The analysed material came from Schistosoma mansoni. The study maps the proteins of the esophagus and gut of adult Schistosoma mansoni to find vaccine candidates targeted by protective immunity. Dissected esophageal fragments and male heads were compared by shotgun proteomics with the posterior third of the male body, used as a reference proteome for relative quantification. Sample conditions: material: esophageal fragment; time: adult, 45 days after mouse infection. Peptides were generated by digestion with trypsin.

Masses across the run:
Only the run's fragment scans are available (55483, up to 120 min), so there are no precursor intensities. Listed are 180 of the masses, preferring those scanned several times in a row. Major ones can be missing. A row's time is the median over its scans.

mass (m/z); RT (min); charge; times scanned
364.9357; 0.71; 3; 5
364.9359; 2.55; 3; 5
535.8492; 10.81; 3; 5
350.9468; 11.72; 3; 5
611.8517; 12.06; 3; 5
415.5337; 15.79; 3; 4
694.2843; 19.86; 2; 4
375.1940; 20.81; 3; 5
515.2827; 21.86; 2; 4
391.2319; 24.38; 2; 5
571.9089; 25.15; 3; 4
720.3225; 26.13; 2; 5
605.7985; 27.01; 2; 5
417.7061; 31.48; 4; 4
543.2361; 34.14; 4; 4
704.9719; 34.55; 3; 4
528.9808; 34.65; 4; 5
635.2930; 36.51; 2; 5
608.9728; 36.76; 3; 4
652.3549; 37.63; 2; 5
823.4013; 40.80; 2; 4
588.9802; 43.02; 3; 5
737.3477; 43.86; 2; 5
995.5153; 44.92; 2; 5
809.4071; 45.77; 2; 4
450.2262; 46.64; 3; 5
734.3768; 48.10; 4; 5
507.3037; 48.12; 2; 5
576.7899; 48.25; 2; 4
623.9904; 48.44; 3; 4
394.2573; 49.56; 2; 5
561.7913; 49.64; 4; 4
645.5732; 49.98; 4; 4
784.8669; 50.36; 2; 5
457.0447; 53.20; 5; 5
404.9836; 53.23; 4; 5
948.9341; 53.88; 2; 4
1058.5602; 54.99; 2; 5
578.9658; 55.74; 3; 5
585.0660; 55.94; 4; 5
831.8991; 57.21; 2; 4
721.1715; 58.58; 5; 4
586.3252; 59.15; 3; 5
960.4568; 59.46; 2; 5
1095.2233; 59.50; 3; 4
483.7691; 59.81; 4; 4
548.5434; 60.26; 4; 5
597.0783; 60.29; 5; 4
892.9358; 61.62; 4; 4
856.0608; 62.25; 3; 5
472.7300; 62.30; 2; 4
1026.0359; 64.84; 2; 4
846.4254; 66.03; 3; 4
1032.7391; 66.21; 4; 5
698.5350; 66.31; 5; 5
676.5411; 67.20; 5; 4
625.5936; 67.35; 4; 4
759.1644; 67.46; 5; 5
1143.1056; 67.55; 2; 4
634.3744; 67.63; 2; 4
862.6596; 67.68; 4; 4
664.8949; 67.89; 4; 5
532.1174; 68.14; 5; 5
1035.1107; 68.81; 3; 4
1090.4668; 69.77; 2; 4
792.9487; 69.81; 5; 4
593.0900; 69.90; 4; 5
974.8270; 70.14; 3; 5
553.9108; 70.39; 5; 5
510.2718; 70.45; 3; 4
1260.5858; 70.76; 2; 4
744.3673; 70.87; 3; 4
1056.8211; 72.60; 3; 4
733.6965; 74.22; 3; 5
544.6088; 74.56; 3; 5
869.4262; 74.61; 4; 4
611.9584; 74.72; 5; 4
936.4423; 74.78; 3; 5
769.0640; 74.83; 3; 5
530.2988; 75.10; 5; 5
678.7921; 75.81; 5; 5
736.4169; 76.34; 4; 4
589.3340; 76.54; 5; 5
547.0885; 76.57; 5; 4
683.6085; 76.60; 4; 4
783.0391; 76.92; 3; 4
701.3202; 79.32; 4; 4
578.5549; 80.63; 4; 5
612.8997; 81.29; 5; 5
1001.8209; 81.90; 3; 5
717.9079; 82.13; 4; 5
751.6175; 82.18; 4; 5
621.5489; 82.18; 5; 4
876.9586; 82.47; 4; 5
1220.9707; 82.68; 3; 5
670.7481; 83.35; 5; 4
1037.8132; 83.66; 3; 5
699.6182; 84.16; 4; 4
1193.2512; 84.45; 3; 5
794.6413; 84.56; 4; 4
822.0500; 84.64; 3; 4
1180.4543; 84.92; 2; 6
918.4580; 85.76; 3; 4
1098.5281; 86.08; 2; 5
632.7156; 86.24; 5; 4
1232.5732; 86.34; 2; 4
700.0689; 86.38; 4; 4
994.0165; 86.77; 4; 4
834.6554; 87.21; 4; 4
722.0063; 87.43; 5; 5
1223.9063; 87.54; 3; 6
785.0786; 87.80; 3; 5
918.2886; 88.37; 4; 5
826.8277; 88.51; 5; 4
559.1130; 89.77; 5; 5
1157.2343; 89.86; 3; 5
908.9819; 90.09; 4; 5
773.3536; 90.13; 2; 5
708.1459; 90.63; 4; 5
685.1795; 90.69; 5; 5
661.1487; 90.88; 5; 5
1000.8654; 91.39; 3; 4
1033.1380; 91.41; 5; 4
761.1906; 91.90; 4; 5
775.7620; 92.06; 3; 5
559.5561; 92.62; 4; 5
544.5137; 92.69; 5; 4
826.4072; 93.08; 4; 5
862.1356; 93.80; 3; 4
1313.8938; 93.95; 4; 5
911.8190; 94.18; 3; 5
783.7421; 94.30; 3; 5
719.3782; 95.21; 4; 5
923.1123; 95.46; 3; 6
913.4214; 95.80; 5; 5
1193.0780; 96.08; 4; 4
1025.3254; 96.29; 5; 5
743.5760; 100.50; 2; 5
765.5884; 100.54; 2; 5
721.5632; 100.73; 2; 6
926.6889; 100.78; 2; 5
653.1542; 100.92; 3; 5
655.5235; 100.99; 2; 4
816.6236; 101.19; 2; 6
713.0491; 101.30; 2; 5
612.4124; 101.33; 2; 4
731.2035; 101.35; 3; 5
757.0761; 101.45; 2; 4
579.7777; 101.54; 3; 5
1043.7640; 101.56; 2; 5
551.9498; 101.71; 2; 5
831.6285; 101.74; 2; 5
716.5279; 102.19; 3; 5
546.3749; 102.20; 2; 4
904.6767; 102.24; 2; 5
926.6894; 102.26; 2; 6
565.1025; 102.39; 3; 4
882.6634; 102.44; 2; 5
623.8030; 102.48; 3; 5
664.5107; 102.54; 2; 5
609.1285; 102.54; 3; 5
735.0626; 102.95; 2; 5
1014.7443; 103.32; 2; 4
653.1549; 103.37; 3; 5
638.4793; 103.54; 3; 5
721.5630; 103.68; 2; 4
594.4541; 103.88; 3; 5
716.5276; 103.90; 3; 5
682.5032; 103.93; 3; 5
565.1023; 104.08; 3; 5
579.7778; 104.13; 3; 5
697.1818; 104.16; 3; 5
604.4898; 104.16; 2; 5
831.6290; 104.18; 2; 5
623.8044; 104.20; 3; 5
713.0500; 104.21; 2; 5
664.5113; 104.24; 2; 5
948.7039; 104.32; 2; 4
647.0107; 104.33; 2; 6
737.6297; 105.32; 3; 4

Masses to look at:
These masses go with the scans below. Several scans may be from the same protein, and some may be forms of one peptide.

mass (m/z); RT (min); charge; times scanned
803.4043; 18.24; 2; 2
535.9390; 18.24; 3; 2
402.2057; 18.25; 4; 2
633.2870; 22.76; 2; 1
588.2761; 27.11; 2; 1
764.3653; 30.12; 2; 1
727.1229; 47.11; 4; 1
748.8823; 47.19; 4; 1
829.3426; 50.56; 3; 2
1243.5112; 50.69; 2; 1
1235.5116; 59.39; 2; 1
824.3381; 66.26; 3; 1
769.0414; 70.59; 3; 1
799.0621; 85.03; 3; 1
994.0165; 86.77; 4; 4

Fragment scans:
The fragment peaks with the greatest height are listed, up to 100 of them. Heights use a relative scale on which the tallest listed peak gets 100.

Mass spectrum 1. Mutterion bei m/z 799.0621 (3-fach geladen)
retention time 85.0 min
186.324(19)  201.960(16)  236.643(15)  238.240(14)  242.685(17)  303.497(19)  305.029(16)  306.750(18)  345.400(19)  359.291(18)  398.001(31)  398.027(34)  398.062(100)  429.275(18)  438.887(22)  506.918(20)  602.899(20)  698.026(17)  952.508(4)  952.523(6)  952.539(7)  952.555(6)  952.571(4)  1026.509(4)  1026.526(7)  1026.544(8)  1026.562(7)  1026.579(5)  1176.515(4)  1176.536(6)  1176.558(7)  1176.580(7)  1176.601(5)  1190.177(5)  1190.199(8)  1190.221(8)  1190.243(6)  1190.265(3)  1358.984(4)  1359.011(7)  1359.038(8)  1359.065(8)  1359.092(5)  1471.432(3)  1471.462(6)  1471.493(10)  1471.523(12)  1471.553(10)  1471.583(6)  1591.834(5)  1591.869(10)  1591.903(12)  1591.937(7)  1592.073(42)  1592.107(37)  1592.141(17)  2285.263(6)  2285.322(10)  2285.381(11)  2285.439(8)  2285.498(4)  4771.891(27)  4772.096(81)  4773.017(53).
First choice: no confident match

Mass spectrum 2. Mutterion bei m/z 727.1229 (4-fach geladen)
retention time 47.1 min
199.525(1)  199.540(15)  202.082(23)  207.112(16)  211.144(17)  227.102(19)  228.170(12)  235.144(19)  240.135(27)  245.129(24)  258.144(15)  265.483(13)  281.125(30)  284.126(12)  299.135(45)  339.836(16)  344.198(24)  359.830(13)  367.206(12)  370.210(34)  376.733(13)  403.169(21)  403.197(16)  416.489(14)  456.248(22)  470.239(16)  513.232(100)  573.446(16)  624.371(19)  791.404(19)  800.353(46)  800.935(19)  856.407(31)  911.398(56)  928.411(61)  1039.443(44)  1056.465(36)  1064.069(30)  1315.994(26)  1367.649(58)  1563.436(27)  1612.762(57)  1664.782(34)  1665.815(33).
First choice: GSIPSNVDPFVKPISPTIQQSNEHGEK
Confidence: about even
Alternatives: -
From: Serine/threonine-protein phosphatase 2A activator (A0A3Q0KS54), if the peptide is right
Peak annotations: 470.24 (y4); 800.35 (y7); 928.41 (y8); 1056.47 (y9); 1367.65 (y12); 258.14 (b3); 1039.44 (y9-NH3); 240.14 (b3-H2O); 281.13 (int. PSN-H2O); 299.14 (int. PSN); 344.20 (int. PFV); 370.21 (int. IQQ); 513.23 (int. PSNVD)

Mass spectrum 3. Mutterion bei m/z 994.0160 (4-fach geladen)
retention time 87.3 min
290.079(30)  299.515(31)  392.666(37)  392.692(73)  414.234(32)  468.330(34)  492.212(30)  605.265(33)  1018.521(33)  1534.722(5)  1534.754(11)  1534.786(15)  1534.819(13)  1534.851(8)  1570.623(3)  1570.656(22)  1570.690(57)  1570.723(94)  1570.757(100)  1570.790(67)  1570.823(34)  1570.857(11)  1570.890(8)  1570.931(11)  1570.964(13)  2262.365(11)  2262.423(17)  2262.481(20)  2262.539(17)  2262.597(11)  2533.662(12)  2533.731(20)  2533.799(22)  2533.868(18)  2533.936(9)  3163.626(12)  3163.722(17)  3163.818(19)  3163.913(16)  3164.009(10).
First choice: none found

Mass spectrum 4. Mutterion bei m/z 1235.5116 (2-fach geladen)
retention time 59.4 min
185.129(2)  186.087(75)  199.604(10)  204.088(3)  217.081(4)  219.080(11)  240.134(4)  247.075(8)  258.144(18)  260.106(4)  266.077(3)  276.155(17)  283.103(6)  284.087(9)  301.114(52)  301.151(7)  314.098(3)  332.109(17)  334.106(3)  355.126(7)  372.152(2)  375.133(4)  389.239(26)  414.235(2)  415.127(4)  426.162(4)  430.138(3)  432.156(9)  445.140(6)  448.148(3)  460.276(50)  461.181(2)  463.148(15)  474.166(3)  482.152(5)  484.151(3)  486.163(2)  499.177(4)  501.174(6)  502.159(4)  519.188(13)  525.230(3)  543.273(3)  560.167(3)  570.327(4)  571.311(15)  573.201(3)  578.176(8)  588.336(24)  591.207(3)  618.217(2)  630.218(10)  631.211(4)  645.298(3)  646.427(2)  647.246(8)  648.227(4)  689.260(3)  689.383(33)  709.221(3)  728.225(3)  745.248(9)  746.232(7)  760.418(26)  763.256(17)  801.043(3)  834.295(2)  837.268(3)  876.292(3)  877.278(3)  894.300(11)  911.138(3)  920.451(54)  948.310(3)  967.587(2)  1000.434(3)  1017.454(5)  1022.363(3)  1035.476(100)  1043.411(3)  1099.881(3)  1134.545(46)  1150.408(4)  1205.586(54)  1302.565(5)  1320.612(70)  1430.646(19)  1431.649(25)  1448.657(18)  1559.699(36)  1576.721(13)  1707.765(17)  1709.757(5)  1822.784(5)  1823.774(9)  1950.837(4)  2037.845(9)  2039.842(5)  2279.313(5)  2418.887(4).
First choice: NADMSEDMQQDAVDC[+57.0215]ATQALEK
Confidence: almost certain
Alternatives: -
From: Dynein light chain (A0A3Q0KV39)
Peak annotations: 276.16 (y2); 389.24 (y3); 460.28 (y4); 588.34 (y5); 689.38 (y6); 760.42 (y7); 920.45 (y8); 1035.48 (y9); 1134.55 (y10); 1205.59 (y11); 1320.61 (y12); 1448.66 (y13); 1576.72 (y14); 1707.77 (y15); 1822.78 (y16); 186.09 (b2); 301.11 (b3); 432.16 (b4); 519.19 (b5); 648.23 (b6); 763.26 (b7); 894.30 (b8); 1022.36 (b9); 1150.41 (b10); 258.14 (y2-H2O); 570.33 (y5-H2O); 571.31 (y5-NH3); 1430.65 (y13-H2O); 1431.65 (y13-NH3); 1559.70 (y14-NH3); 283.10 (b3-H2O); 284.09 (b3-NH3); 415.13 (b4-NH3); 501.17 (b5-H2O); 502.16 (b5-NH3); 630.22 (b6-H2O); 745.25 (b7-H2O); 746.23 (b7-NH3); 876.29 (b8-H2O); 877.28 (b8-NH3); 185.13 (int. AL); 217.08 (int. SE); 219.08 (int. MS); 247.08 (int. DM); 260.11 (int. MQ); 301.15 (int. ATQ); 314.10 (int. SED-H2O); 332.11 (int. SED); 334.11 (int. DMS); 372.15 (int. QQD); 375.13 (int. DMQ); 414.24 (int. TQAL); 448.15 (int. DC[+57.0215]AT); 461.18 (int. C[+57.0215]ATQ); 463.15 (int. DMSE); 1823.77 (y16+i)

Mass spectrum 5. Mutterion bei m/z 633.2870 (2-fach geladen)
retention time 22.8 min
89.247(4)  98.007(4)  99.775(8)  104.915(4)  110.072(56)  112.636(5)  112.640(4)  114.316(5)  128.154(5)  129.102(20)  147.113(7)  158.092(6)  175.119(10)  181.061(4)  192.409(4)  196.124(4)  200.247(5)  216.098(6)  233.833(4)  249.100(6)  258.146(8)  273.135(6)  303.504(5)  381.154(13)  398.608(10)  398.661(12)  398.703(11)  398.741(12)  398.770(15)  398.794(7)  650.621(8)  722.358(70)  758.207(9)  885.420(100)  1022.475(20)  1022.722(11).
First choice: NEHYNQASFR
Confidence: highly likely
Alternatives: -
From: Coiled-coil domain-containing protein 134 (A0A5K4ER37)
Peak annotations: 175.12 (y1); 722.36 (y6); 885.42 (y7); 1022.48 (y8); 381.15 (b3); 158.09 (y1-NH3); 216.10 (a2); 110.07 (immonium H)

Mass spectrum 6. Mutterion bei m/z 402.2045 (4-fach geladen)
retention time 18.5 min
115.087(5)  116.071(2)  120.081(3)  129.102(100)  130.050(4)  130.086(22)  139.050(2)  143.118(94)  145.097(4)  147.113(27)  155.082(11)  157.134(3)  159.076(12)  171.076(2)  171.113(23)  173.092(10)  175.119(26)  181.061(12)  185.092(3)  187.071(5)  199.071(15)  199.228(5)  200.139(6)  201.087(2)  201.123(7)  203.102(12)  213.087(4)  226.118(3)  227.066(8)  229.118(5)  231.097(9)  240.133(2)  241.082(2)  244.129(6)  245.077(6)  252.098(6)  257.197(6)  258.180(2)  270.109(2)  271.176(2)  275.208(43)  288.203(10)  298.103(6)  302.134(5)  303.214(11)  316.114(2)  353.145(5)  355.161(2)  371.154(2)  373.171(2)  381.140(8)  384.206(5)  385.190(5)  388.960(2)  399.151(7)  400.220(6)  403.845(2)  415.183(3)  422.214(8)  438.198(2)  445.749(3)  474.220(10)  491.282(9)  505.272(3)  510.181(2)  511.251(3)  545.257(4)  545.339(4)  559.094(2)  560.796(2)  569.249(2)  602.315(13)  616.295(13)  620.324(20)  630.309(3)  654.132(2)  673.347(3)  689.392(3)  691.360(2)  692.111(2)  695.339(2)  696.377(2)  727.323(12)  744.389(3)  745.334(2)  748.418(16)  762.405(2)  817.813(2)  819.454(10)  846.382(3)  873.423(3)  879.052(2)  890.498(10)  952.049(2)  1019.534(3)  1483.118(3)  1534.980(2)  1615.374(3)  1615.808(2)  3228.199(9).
First choice: AVEDATEAAKETDKK
Confidence: almost certain
Alternatives: -
From: Tropomyosin-1 (A0A5K4F9N2)
Peak annotations: 147.11 (y1); 275.21 (y2); 491.28 (y4); 620.32 (y5); 748.42 (y6); 819.45 (y7); 890.50 (y8); 445.75 (y8²⁺); 1019.53 (y9); 560.80 (y10²⁺); 171.11 (b2); 415.18 (b4); 129.10 (y1-H2O); 130.09 (y1-NH3); 257.20 (y2-H2O); 258.18 (y2-NH3); 602.32 (y5-H2O); 143.12 (a2); 271.18 (int. AAK); 298.10 (int. EDA-H2O); 302.13 (int. ATE); 316.11 (int. EDA); 373.17 (int. ATEA); 400.22 (int. EAAK); 474.22 (int. KETD)

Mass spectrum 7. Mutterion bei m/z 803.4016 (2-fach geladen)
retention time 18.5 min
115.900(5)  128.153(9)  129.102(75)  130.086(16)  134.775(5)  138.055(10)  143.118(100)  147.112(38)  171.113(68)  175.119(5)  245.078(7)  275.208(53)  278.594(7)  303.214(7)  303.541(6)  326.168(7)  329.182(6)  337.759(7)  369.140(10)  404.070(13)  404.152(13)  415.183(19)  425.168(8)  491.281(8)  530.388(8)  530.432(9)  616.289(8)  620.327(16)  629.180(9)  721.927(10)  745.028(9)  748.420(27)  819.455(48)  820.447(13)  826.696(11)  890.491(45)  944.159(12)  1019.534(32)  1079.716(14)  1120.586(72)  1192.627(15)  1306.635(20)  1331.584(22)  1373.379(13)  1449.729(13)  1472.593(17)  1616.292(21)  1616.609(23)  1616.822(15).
Same neutral mass as scan 6, at another charge and at about the same time. The peaks in common include scan 6's y1, y2, y4, y5, y6, y7, y8 and y9.
First choice: AVEDATEAAKETDKK
Confidence: almost certain
Alternatives: -
From: Tropomyosin-1 (A0A5K4F9N2)
Peak annotations: 147.11 (y1); 275.21 (y2); 491.28 (y4); 620.33 (y5); 748.42 (y6); 819.46 (y7); 890.49 (y8); 1019.53 (y9); 1120.59 (y10); 1306.64 (y12); 171.11 (b2); 415.18 (b4); 1331.58 (b13); 129.10 (y1-H2O); 130.09 (y1-NH3); 143.12 (a2); 245.08 (int. ED); 329.18 (int. AKE)

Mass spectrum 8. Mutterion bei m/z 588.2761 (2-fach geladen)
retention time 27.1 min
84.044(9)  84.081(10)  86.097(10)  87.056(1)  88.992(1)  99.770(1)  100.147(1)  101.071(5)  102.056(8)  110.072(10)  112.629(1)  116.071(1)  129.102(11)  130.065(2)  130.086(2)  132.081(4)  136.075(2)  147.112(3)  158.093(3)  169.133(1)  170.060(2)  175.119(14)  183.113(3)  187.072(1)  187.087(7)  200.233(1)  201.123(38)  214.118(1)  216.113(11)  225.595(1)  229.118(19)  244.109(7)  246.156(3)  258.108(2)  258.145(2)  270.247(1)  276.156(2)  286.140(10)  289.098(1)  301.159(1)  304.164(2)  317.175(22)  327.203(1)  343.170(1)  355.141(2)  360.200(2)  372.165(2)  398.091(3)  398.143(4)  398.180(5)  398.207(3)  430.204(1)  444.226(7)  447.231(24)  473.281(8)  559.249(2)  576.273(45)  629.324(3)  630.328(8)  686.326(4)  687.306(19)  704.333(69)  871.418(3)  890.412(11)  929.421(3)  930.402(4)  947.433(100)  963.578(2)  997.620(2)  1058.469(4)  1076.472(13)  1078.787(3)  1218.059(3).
First choice: VEGWQESNAR
Confidence: almost certain
Alternatives: -
From: Synaptogyrin (G4VMD6)
Peak annotations: 175.12 (y1); 246.16 (y2); 360.20 (y3); 447.23 (y4); 576.27 (y5); 704.33 (y6); 890.41 (y7); 947.43 (y8); 1076.47 (y9); 229.12 (b2); 286.14 (b3); 930.40 (b8); 158.09 (y1-NH3); 343.17 (y3-NH3); 430.20 (y4-NH3); 559.25 (y5-NH3); 686.33 (y6-H2O); 687.31 (y6-NH3); 929.42 (y8-H2O); 1058.47 (y9-H2O); 201.12 (a2); 258.15 (a3); 187.07 (int. EG); 216.11 (int. GW-CO); 244.11 (int. GW); 258.11 (int. QE); 372.17 (int. GWQ); 84.04 (immonium E-H2O); 87.06 (immonium N); 101.07 (immonium Q); 102.06 (immonium E)

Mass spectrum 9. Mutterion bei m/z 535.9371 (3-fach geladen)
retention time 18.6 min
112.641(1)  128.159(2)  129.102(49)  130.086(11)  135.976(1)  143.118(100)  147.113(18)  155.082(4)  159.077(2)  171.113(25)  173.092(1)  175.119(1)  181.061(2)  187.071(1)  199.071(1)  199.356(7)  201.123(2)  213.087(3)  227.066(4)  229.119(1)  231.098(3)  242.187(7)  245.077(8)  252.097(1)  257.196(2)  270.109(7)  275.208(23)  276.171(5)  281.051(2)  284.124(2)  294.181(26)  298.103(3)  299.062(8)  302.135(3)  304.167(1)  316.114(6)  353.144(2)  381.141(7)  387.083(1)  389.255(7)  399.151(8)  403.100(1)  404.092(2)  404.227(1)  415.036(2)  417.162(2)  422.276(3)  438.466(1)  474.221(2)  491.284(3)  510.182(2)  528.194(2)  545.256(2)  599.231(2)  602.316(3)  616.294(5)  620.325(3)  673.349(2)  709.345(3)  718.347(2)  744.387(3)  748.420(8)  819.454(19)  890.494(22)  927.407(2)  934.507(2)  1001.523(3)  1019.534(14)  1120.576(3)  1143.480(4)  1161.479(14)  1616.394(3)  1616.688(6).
Same neutral mass as scan 6, in a different charge state and at about the same time. The peaks in common include scan 6's y1, y2, y4, y5, y6, y7, y8 and y9.
First choice: AVEDATEAAKETDKK
Confidence: almost certain
Alternatives: -
From: Tropomyosin-1 (A0A5K4F9N2)
Peak annotations: 147.11 (y1); 275.21 (y2); 491.28 (y4); 620.33 (y5); 748.42 (y6); 819.45 (y7); 890.49 (y8); 1019.53 (y9); 1120.58 (y10); 718.35 (y13²⁺); 171.11 (b2); 129.10 (y1-H2O); 130.09 (y1-NH3); 257.20 (y2-H2O); 602.32 (y5-H2O); 1001.52 (y9-H2O); 709.35 (y13-H2O²⁺); 143.12 (a2); 155.08 (int. AT-H2O); 159.08 (int. DA-CO); 173.09 (int. AT); 187.07 (int. DA); 201.12 (int. VE-CO); 213.09 (int. TE-H2O); 227.07 (int. ED-H2O); 229.12 (int. VE); 231.10 (int. TE); 245.08 (int. ED); 284.12 (int. ATE-H2O); 298.10 (int. EDA-H2O); 302.14 (int. ATE); 316.11 (int. EDA); 417.16 (int. EDAT); 474.22 (int. KETD)

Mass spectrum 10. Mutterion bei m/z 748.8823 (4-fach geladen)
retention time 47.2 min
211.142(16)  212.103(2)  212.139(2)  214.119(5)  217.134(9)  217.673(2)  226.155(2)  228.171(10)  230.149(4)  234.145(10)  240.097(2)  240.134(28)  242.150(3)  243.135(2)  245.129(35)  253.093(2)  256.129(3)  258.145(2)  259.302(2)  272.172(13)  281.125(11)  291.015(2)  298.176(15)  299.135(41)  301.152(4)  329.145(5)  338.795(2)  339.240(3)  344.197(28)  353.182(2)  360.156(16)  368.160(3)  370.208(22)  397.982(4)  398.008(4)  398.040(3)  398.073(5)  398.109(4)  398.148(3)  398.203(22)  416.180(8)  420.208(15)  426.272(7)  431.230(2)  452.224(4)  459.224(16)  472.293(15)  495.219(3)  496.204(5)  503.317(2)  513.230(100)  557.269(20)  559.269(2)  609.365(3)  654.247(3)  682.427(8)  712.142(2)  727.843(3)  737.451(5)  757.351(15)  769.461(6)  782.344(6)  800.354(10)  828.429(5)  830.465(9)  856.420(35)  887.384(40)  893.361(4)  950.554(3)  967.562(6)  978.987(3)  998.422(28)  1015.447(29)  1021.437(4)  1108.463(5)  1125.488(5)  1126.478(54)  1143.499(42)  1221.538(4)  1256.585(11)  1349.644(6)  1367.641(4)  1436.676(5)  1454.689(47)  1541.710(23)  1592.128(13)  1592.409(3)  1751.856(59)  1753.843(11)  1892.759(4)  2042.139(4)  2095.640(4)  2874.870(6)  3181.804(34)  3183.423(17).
First choice: GSIPSNVDPFVKPISPTIQQSNEHGEKS
Confidence: highly likely
Alternatives: -
From: Serine/threonine-protein phosphatase 2A activator (A0A3Q0KS54)
Peak annotations: 234.15 (y2); 420.21 (y4); 557.27 (y5); 800.35 (y7); 887.38 (y8); 1015.45 (y9); 1143.50 (y10); 1256.59 (y11); 1454.69 (y13); 727.84 (y13²⁺); 1541.71 (y14); 1751.86 (y16); 258.15 (b3); 782.34 (y7-H2O); 998.42 (y9-NH3); 1125.49 (y10-H2O); 1126.48 (y10-NH3); 1436.68 (y13-H2O); 240.13 (b3-H2O); 230.15 (a3); 281.13 (int. PSN-H2O); 298.18 (int. SIP); 299.14 (int. PSN); 301.15 (int. SNV); 329.15 (int. NVD); 339.24 (int. KPI); 344.20 (int. PFV); 360.16 (int. DPF); 370.21 (int. IQQ); 398.20 (int. PSNV); 416.18 (int. SNVD); 426.27 (int. KPIS); 452.22 (int. HGEK); 459.22 (int. VDPF); 472.29 (int. PFVK); 513.23 (int. PSNVD); 609.37 (int. PISPTI); 682.43 (int. PFVKPI)

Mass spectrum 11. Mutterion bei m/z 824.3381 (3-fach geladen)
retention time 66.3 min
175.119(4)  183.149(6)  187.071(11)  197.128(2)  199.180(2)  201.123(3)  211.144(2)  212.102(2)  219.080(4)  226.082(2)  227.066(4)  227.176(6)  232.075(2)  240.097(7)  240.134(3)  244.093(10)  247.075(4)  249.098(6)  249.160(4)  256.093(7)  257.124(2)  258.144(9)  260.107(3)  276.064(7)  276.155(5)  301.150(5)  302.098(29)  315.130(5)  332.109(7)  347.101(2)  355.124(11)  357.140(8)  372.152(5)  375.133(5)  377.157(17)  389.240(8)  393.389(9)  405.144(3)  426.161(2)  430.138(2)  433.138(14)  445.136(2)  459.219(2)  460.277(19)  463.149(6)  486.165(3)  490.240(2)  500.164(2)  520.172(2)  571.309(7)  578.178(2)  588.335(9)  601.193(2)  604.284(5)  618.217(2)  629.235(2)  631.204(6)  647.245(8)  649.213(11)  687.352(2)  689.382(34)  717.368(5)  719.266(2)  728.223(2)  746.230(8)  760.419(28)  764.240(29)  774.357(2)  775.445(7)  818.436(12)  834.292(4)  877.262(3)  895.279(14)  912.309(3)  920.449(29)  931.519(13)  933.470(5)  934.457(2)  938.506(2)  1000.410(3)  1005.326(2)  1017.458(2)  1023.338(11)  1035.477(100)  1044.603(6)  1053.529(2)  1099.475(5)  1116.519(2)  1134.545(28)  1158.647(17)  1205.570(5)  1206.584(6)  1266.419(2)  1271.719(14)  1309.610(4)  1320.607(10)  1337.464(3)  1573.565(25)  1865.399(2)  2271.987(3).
Compared with scan 4, the neutral mass is about 0.98 Da heavier. The peaks in common include scan 4's y4, y5, y6, y7, y8, y9, y10 and y12. Moved by the same mass: scan 4's b2 to 187.07, b3 to 302.10, b4 to 433.14, b5 to 520.17, b6 to 649.21.
First choice: N[+0.9840]ADMSEDMQQDAVDC[+57.0215]ATQALEK
Confidence: almost certain
Alternatives: -
From: Dynein light chain (A0A3Q0KV39)
Peak annotations: 276.16 (y2); 389.24 (y3); 460.28 (y4); 588.34 (y5); 689.38 (y6); 760.42 (y7); 920.45 (y8); 1035.48 (y9); 1134.55 (y10); 1320.61 (y12); 187.07 (b2); 302.10 (b3); 433.14 (b4); 520.17 (b5); 649.21 (b6); 764.24 (b7); 895.28 (b8); 1023.34 (b9); 1266.42 (b11); 1337.46 (b12); 258.14 (y2-H2O); 571.31 (y5-NH3); 1017.46 (y9-H2O); 631.20 (b6-H2O); 746.23 (b7-H2O); 877.26 (b8-H2O); 1005.33 (b9-H2O); 405.14 (a4); 219.08 (int. MS); 232.08 (int. C[+57.0215]A); 244.09 (int. QD); 247.08 (int. DM); 257.12 (int. QQ); 260.11 (int. MQ); 276.06 (int. DC[+57.0215]); 301.15 (int. ATQ); 315.13 (int. QDA); 332.11 (int. SED); 347.10 (int. DC[+57.0215]A); 372.15 (int. QQD); 375.13 (int. DMQ); 463.15 (int. DMSE)

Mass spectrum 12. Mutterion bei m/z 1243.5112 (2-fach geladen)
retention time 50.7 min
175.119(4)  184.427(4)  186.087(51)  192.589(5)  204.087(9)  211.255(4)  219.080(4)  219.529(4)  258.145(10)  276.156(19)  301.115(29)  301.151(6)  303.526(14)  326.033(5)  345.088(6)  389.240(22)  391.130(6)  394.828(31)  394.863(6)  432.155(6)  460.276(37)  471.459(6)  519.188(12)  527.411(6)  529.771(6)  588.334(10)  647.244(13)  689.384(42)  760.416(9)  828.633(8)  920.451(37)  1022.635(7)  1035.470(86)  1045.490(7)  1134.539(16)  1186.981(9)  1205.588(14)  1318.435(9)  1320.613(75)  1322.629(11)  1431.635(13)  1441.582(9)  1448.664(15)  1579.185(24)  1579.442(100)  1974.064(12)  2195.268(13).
Compared with scan 4, this peptide measures about 16.00 Da heavier. Recurring here: that scan's y6, y7, y8, y9, y10, y11, y12 and y13.
First choice: NADMSEDM[+15.9949]QQDAVDC[+57.0215]ATQALEK
Confidence: almost certain
Alternatives: -
From: Dynein light chain (A0A3Q0KV39)
Peak annotations: 276.16 (y2); 389.24 (y3); 460.28 (y4); 588.33 (y5); 689.38 (y6); 760.42 (y7); 920.45 (y8); 1035.47 (y9); 1134.54 (y10); 1205.59 (y11); 1320.61 (y12); 1448.66 (y13); 186.09 (b2); 301.12 (b3); 432.16 (b4); 519.19 (b5); 258.15 (y2-H2O); 1431.64 (y13-NH3); 219.08 (int. MS); 301.15 (int. ATQ); 391.13 (int. DM[+15.9949]Q)

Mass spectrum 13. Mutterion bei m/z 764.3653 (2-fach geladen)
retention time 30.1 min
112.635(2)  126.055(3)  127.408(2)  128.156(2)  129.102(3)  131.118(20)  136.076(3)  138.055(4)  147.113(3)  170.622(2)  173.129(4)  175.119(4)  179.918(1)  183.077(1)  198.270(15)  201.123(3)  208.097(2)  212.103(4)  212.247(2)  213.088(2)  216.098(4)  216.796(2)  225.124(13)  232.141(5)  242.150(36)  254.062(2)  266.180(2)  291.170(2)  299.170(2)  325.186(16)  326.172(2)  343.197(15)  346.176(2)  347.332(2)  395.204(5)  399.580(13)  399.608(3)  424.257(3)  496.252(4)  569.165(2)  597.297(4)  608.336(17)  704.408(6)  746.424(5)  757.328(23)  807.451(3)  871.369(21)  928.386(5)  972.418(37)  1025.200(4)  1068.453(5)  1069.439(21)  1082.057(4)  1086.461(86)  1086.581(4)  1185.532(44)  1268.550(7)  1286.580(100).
First choice: LQTVNTNC[+57.0215]TTYGR
Confidence: almost certain
Alternatives: -
From: Putative vacuolar membrane protein pep11 (A0A3Q0KU66)
Peak annotations: 175.12 (y1); 232.14 (y2); 395.20 (y3); 496.25 (y4); 597.30 (y5); 757.33 (y6); 871.37 (y7); 972.42 (y8); 1086.46 (y9); 1185.53 (y10); 1286.58 (y11); 242.15 (b2); 343.20 (b3); 1068.45 (y9-H2O); 1069.44 (y9-NH3); 225.12 (b2-NH3); 325.19 (b3-H2O); 326.17 (b3-NH3); 424.26 (b4-H2O); 173.13 (int. TV-CO); 201.12 (int. TV); 216.10 (int. NT); 136.08 (immonium Y)

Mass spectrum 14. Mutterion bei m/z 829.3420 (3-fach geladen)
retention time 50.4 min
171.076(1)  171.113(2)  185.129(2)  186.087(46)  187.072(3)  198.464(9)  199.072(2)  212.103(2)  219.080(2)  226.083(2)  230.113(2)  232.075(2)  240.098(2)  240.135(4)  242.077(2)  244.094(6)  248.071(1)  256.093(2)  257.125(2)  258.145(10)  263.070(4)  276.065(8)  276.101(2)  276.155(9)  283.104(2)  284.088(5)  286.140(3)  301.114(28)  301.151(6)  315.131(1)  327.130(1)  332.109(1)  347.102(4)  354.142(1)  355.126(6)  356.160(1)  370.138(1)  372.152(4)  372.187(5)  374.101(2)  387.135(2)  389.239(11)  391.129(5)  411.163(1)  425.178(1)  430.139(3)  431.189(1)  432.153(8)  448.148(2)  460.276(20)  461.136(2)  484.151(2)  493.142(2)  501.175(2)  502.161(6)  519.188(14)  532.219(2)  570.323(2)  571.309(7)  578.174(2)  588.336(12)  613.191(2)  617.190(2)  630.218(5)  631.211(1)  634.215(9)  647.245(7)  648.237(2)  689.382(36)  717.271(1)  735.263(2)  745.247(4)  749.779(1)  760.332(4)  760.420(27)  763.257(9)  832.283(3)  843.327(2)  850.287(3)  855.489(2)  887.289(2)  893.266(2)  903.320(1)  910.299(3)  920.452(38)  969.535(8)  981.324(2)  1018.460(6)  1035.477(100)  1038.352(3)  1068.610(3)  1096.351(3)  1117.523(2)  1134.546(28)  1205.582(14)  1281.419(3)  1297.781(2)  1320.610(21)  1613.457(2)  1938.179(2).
Same neutral mass as scan 12, in a different charge state and at about the same time. Recurring here: that scan's y5, y6, y7, y8, y9, y10, y11 and y12.
First choice: NADMSEDM[+15.9949]QQDAVDC[+57.0215]ATQALEK
Confidence: almost certain
Alternatives: -
From: Dynein light chain (A0A3Q0KV39)
Peak annotations: 276.16 (y2); 389.24 (y3); 460.28 (y4); 588.34 (y5); 689.38 (y6); 760.42 (y7); 920.45 (y8); 1035.48 (y9); 1134.55 (y10); 1205.58 (y11); 1320.61 (y12); 186.09 (b2); 301.11 (b3); 432.15 (b4); 519.19 (b5); 763.26 (b7); 910.30 (b8); 1038.35 (b9); 258.15 (y2-H2O); 570.32 (y5-H2O); 571.31 (y5-NH3); 1018.46 (y9-NH3); 1117.52 (y10-NH3); 283.10 (b3-H2O); 284.09 (b3-NH3); 501.18 (b5-H2O); 502.16 (b5-NH3); 630.22 (b6-H2O); 745.25 (b7-H2O); 893.27 (b8-NH3); 735.26 (a7); 171.11 (int. AV); 185.13 (int. AL); 187.07 (int. AD); 212.10 (int. TQ-H2O); 219.08 (int. MS); 230.11 (int. TQ); 232.08 (int. C[+57.0215]A); 244.09 (int. QD); 248.07 (int. DC[+57.0215]-CO); 257.13 (int. QQ); 263.07 (int. DM[+15.9949]); 276.07 (int. DC[+57.0215]); 276.10 (int. M[+15.9949]Q); 286.14 (int. DAV); 301.15 (int. ATQ); 315.13 (int. QDA); 332.11 (int. SED); 347.10 (int. DC[+57.0215]A); 372.15 (int. QQD); 372.19 (int. ATQA); 391.13 (int. DM[+15.9949]Q); 448.15 (int. DC[+57.0215]AT)

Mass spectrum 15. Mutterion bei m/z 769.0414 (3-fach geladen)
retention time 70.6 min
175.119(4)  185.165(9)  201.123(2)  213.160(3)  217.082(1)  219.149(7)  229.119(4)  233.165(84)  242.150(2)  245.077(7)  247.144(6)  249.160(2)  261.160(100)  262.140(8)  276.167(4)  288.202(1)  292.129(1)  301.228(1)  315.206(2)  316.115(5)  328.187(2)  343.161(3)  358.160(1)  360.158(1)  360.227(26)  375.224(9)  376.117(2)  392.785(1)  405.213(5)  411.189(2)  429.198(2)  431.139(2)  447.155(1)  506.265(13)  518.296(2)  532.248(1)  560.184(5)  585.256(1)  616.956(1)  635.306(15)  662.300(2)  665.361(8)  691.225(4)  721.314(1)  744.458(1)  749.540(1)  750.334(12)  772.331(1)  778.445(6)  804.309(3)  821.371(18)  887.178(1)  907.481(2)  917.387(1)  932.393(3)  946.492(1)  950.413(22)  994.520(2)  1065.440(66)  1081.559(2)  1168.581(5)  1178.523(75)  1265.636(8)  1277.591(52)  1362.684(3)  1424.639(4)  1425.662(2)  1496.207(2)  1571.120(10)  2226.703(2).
First choice: no reliable match

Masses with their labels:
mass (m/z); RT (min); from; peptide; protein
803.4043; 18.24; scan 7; AVEDATEAAKETDKK; Tropomyosin-1 (A0A5K4F9N2)
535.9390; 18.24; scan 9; AVEDATEAAKETDKK; Tropomyosin-1 (A0A5K4F9N2)
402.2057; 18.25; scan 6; AVEDATEAAKETDKK; Tropomyosin-1 (A0A5K4F9N2)
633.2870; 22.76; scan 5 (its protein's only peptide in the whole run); NEHYNQASFR; Coiled-coil domain-containing protein 134 (A0A5K4ER37) (rests on one peptide)
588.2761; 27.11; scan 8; VEGWQESNAR; Synaptogyrin (G4VMD6)
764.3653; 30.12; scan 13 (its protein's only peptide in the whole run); LQTVNTNC[+57.0215]TTYGR; Putative vacuolar membrane protein pep11 (A0A3Q0KU66) (rests on one peptide)
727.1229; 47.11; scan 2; GSIPSNVDPFVKPISPTIQQSNEHGEK (uncertain); Serine/threonine-protein phosphatase 2A activator (A0A3Q0KS54), if the peptide is right
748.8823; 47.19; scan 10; GSIPSNVDPFVKPISPTIQQSNEHGEKS; Serine/threonine-protein phosphatase 2A activator (A0A3Q0KS54)
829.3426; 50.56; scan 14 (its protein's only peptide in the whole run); NADMSEDM[+15.9949]QQDAVDC[+57.0215]ATQALEK; Dynein light chain (A0A3Q0KV39) (rests on one peptide)
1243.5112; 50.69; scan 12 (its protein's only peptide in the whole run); NADMSEDM[+15.9949]QQDAVDC[+57.0215]ATQALEK; Dynein light chain (A0A3Q0KV39) (rests on one peptide)
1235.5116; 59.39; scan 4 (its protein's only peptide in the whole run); NADMSEDMQQDAVDC[+57.0215]ATQALEK; Dynein light chain (A0A3Q0KV39) (rests on one peptide)
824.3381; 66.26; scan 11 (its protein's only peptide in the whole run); N[+0.9840]ADMSEDMQQDAVDC[+57.0215]ATQALEK; Dynein light chain (A0A3Q0KV39) (rests on one peptide)
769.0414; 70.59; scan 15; unknown; -
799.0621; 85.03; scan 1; unknown; -
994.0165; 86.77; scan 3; unknown; -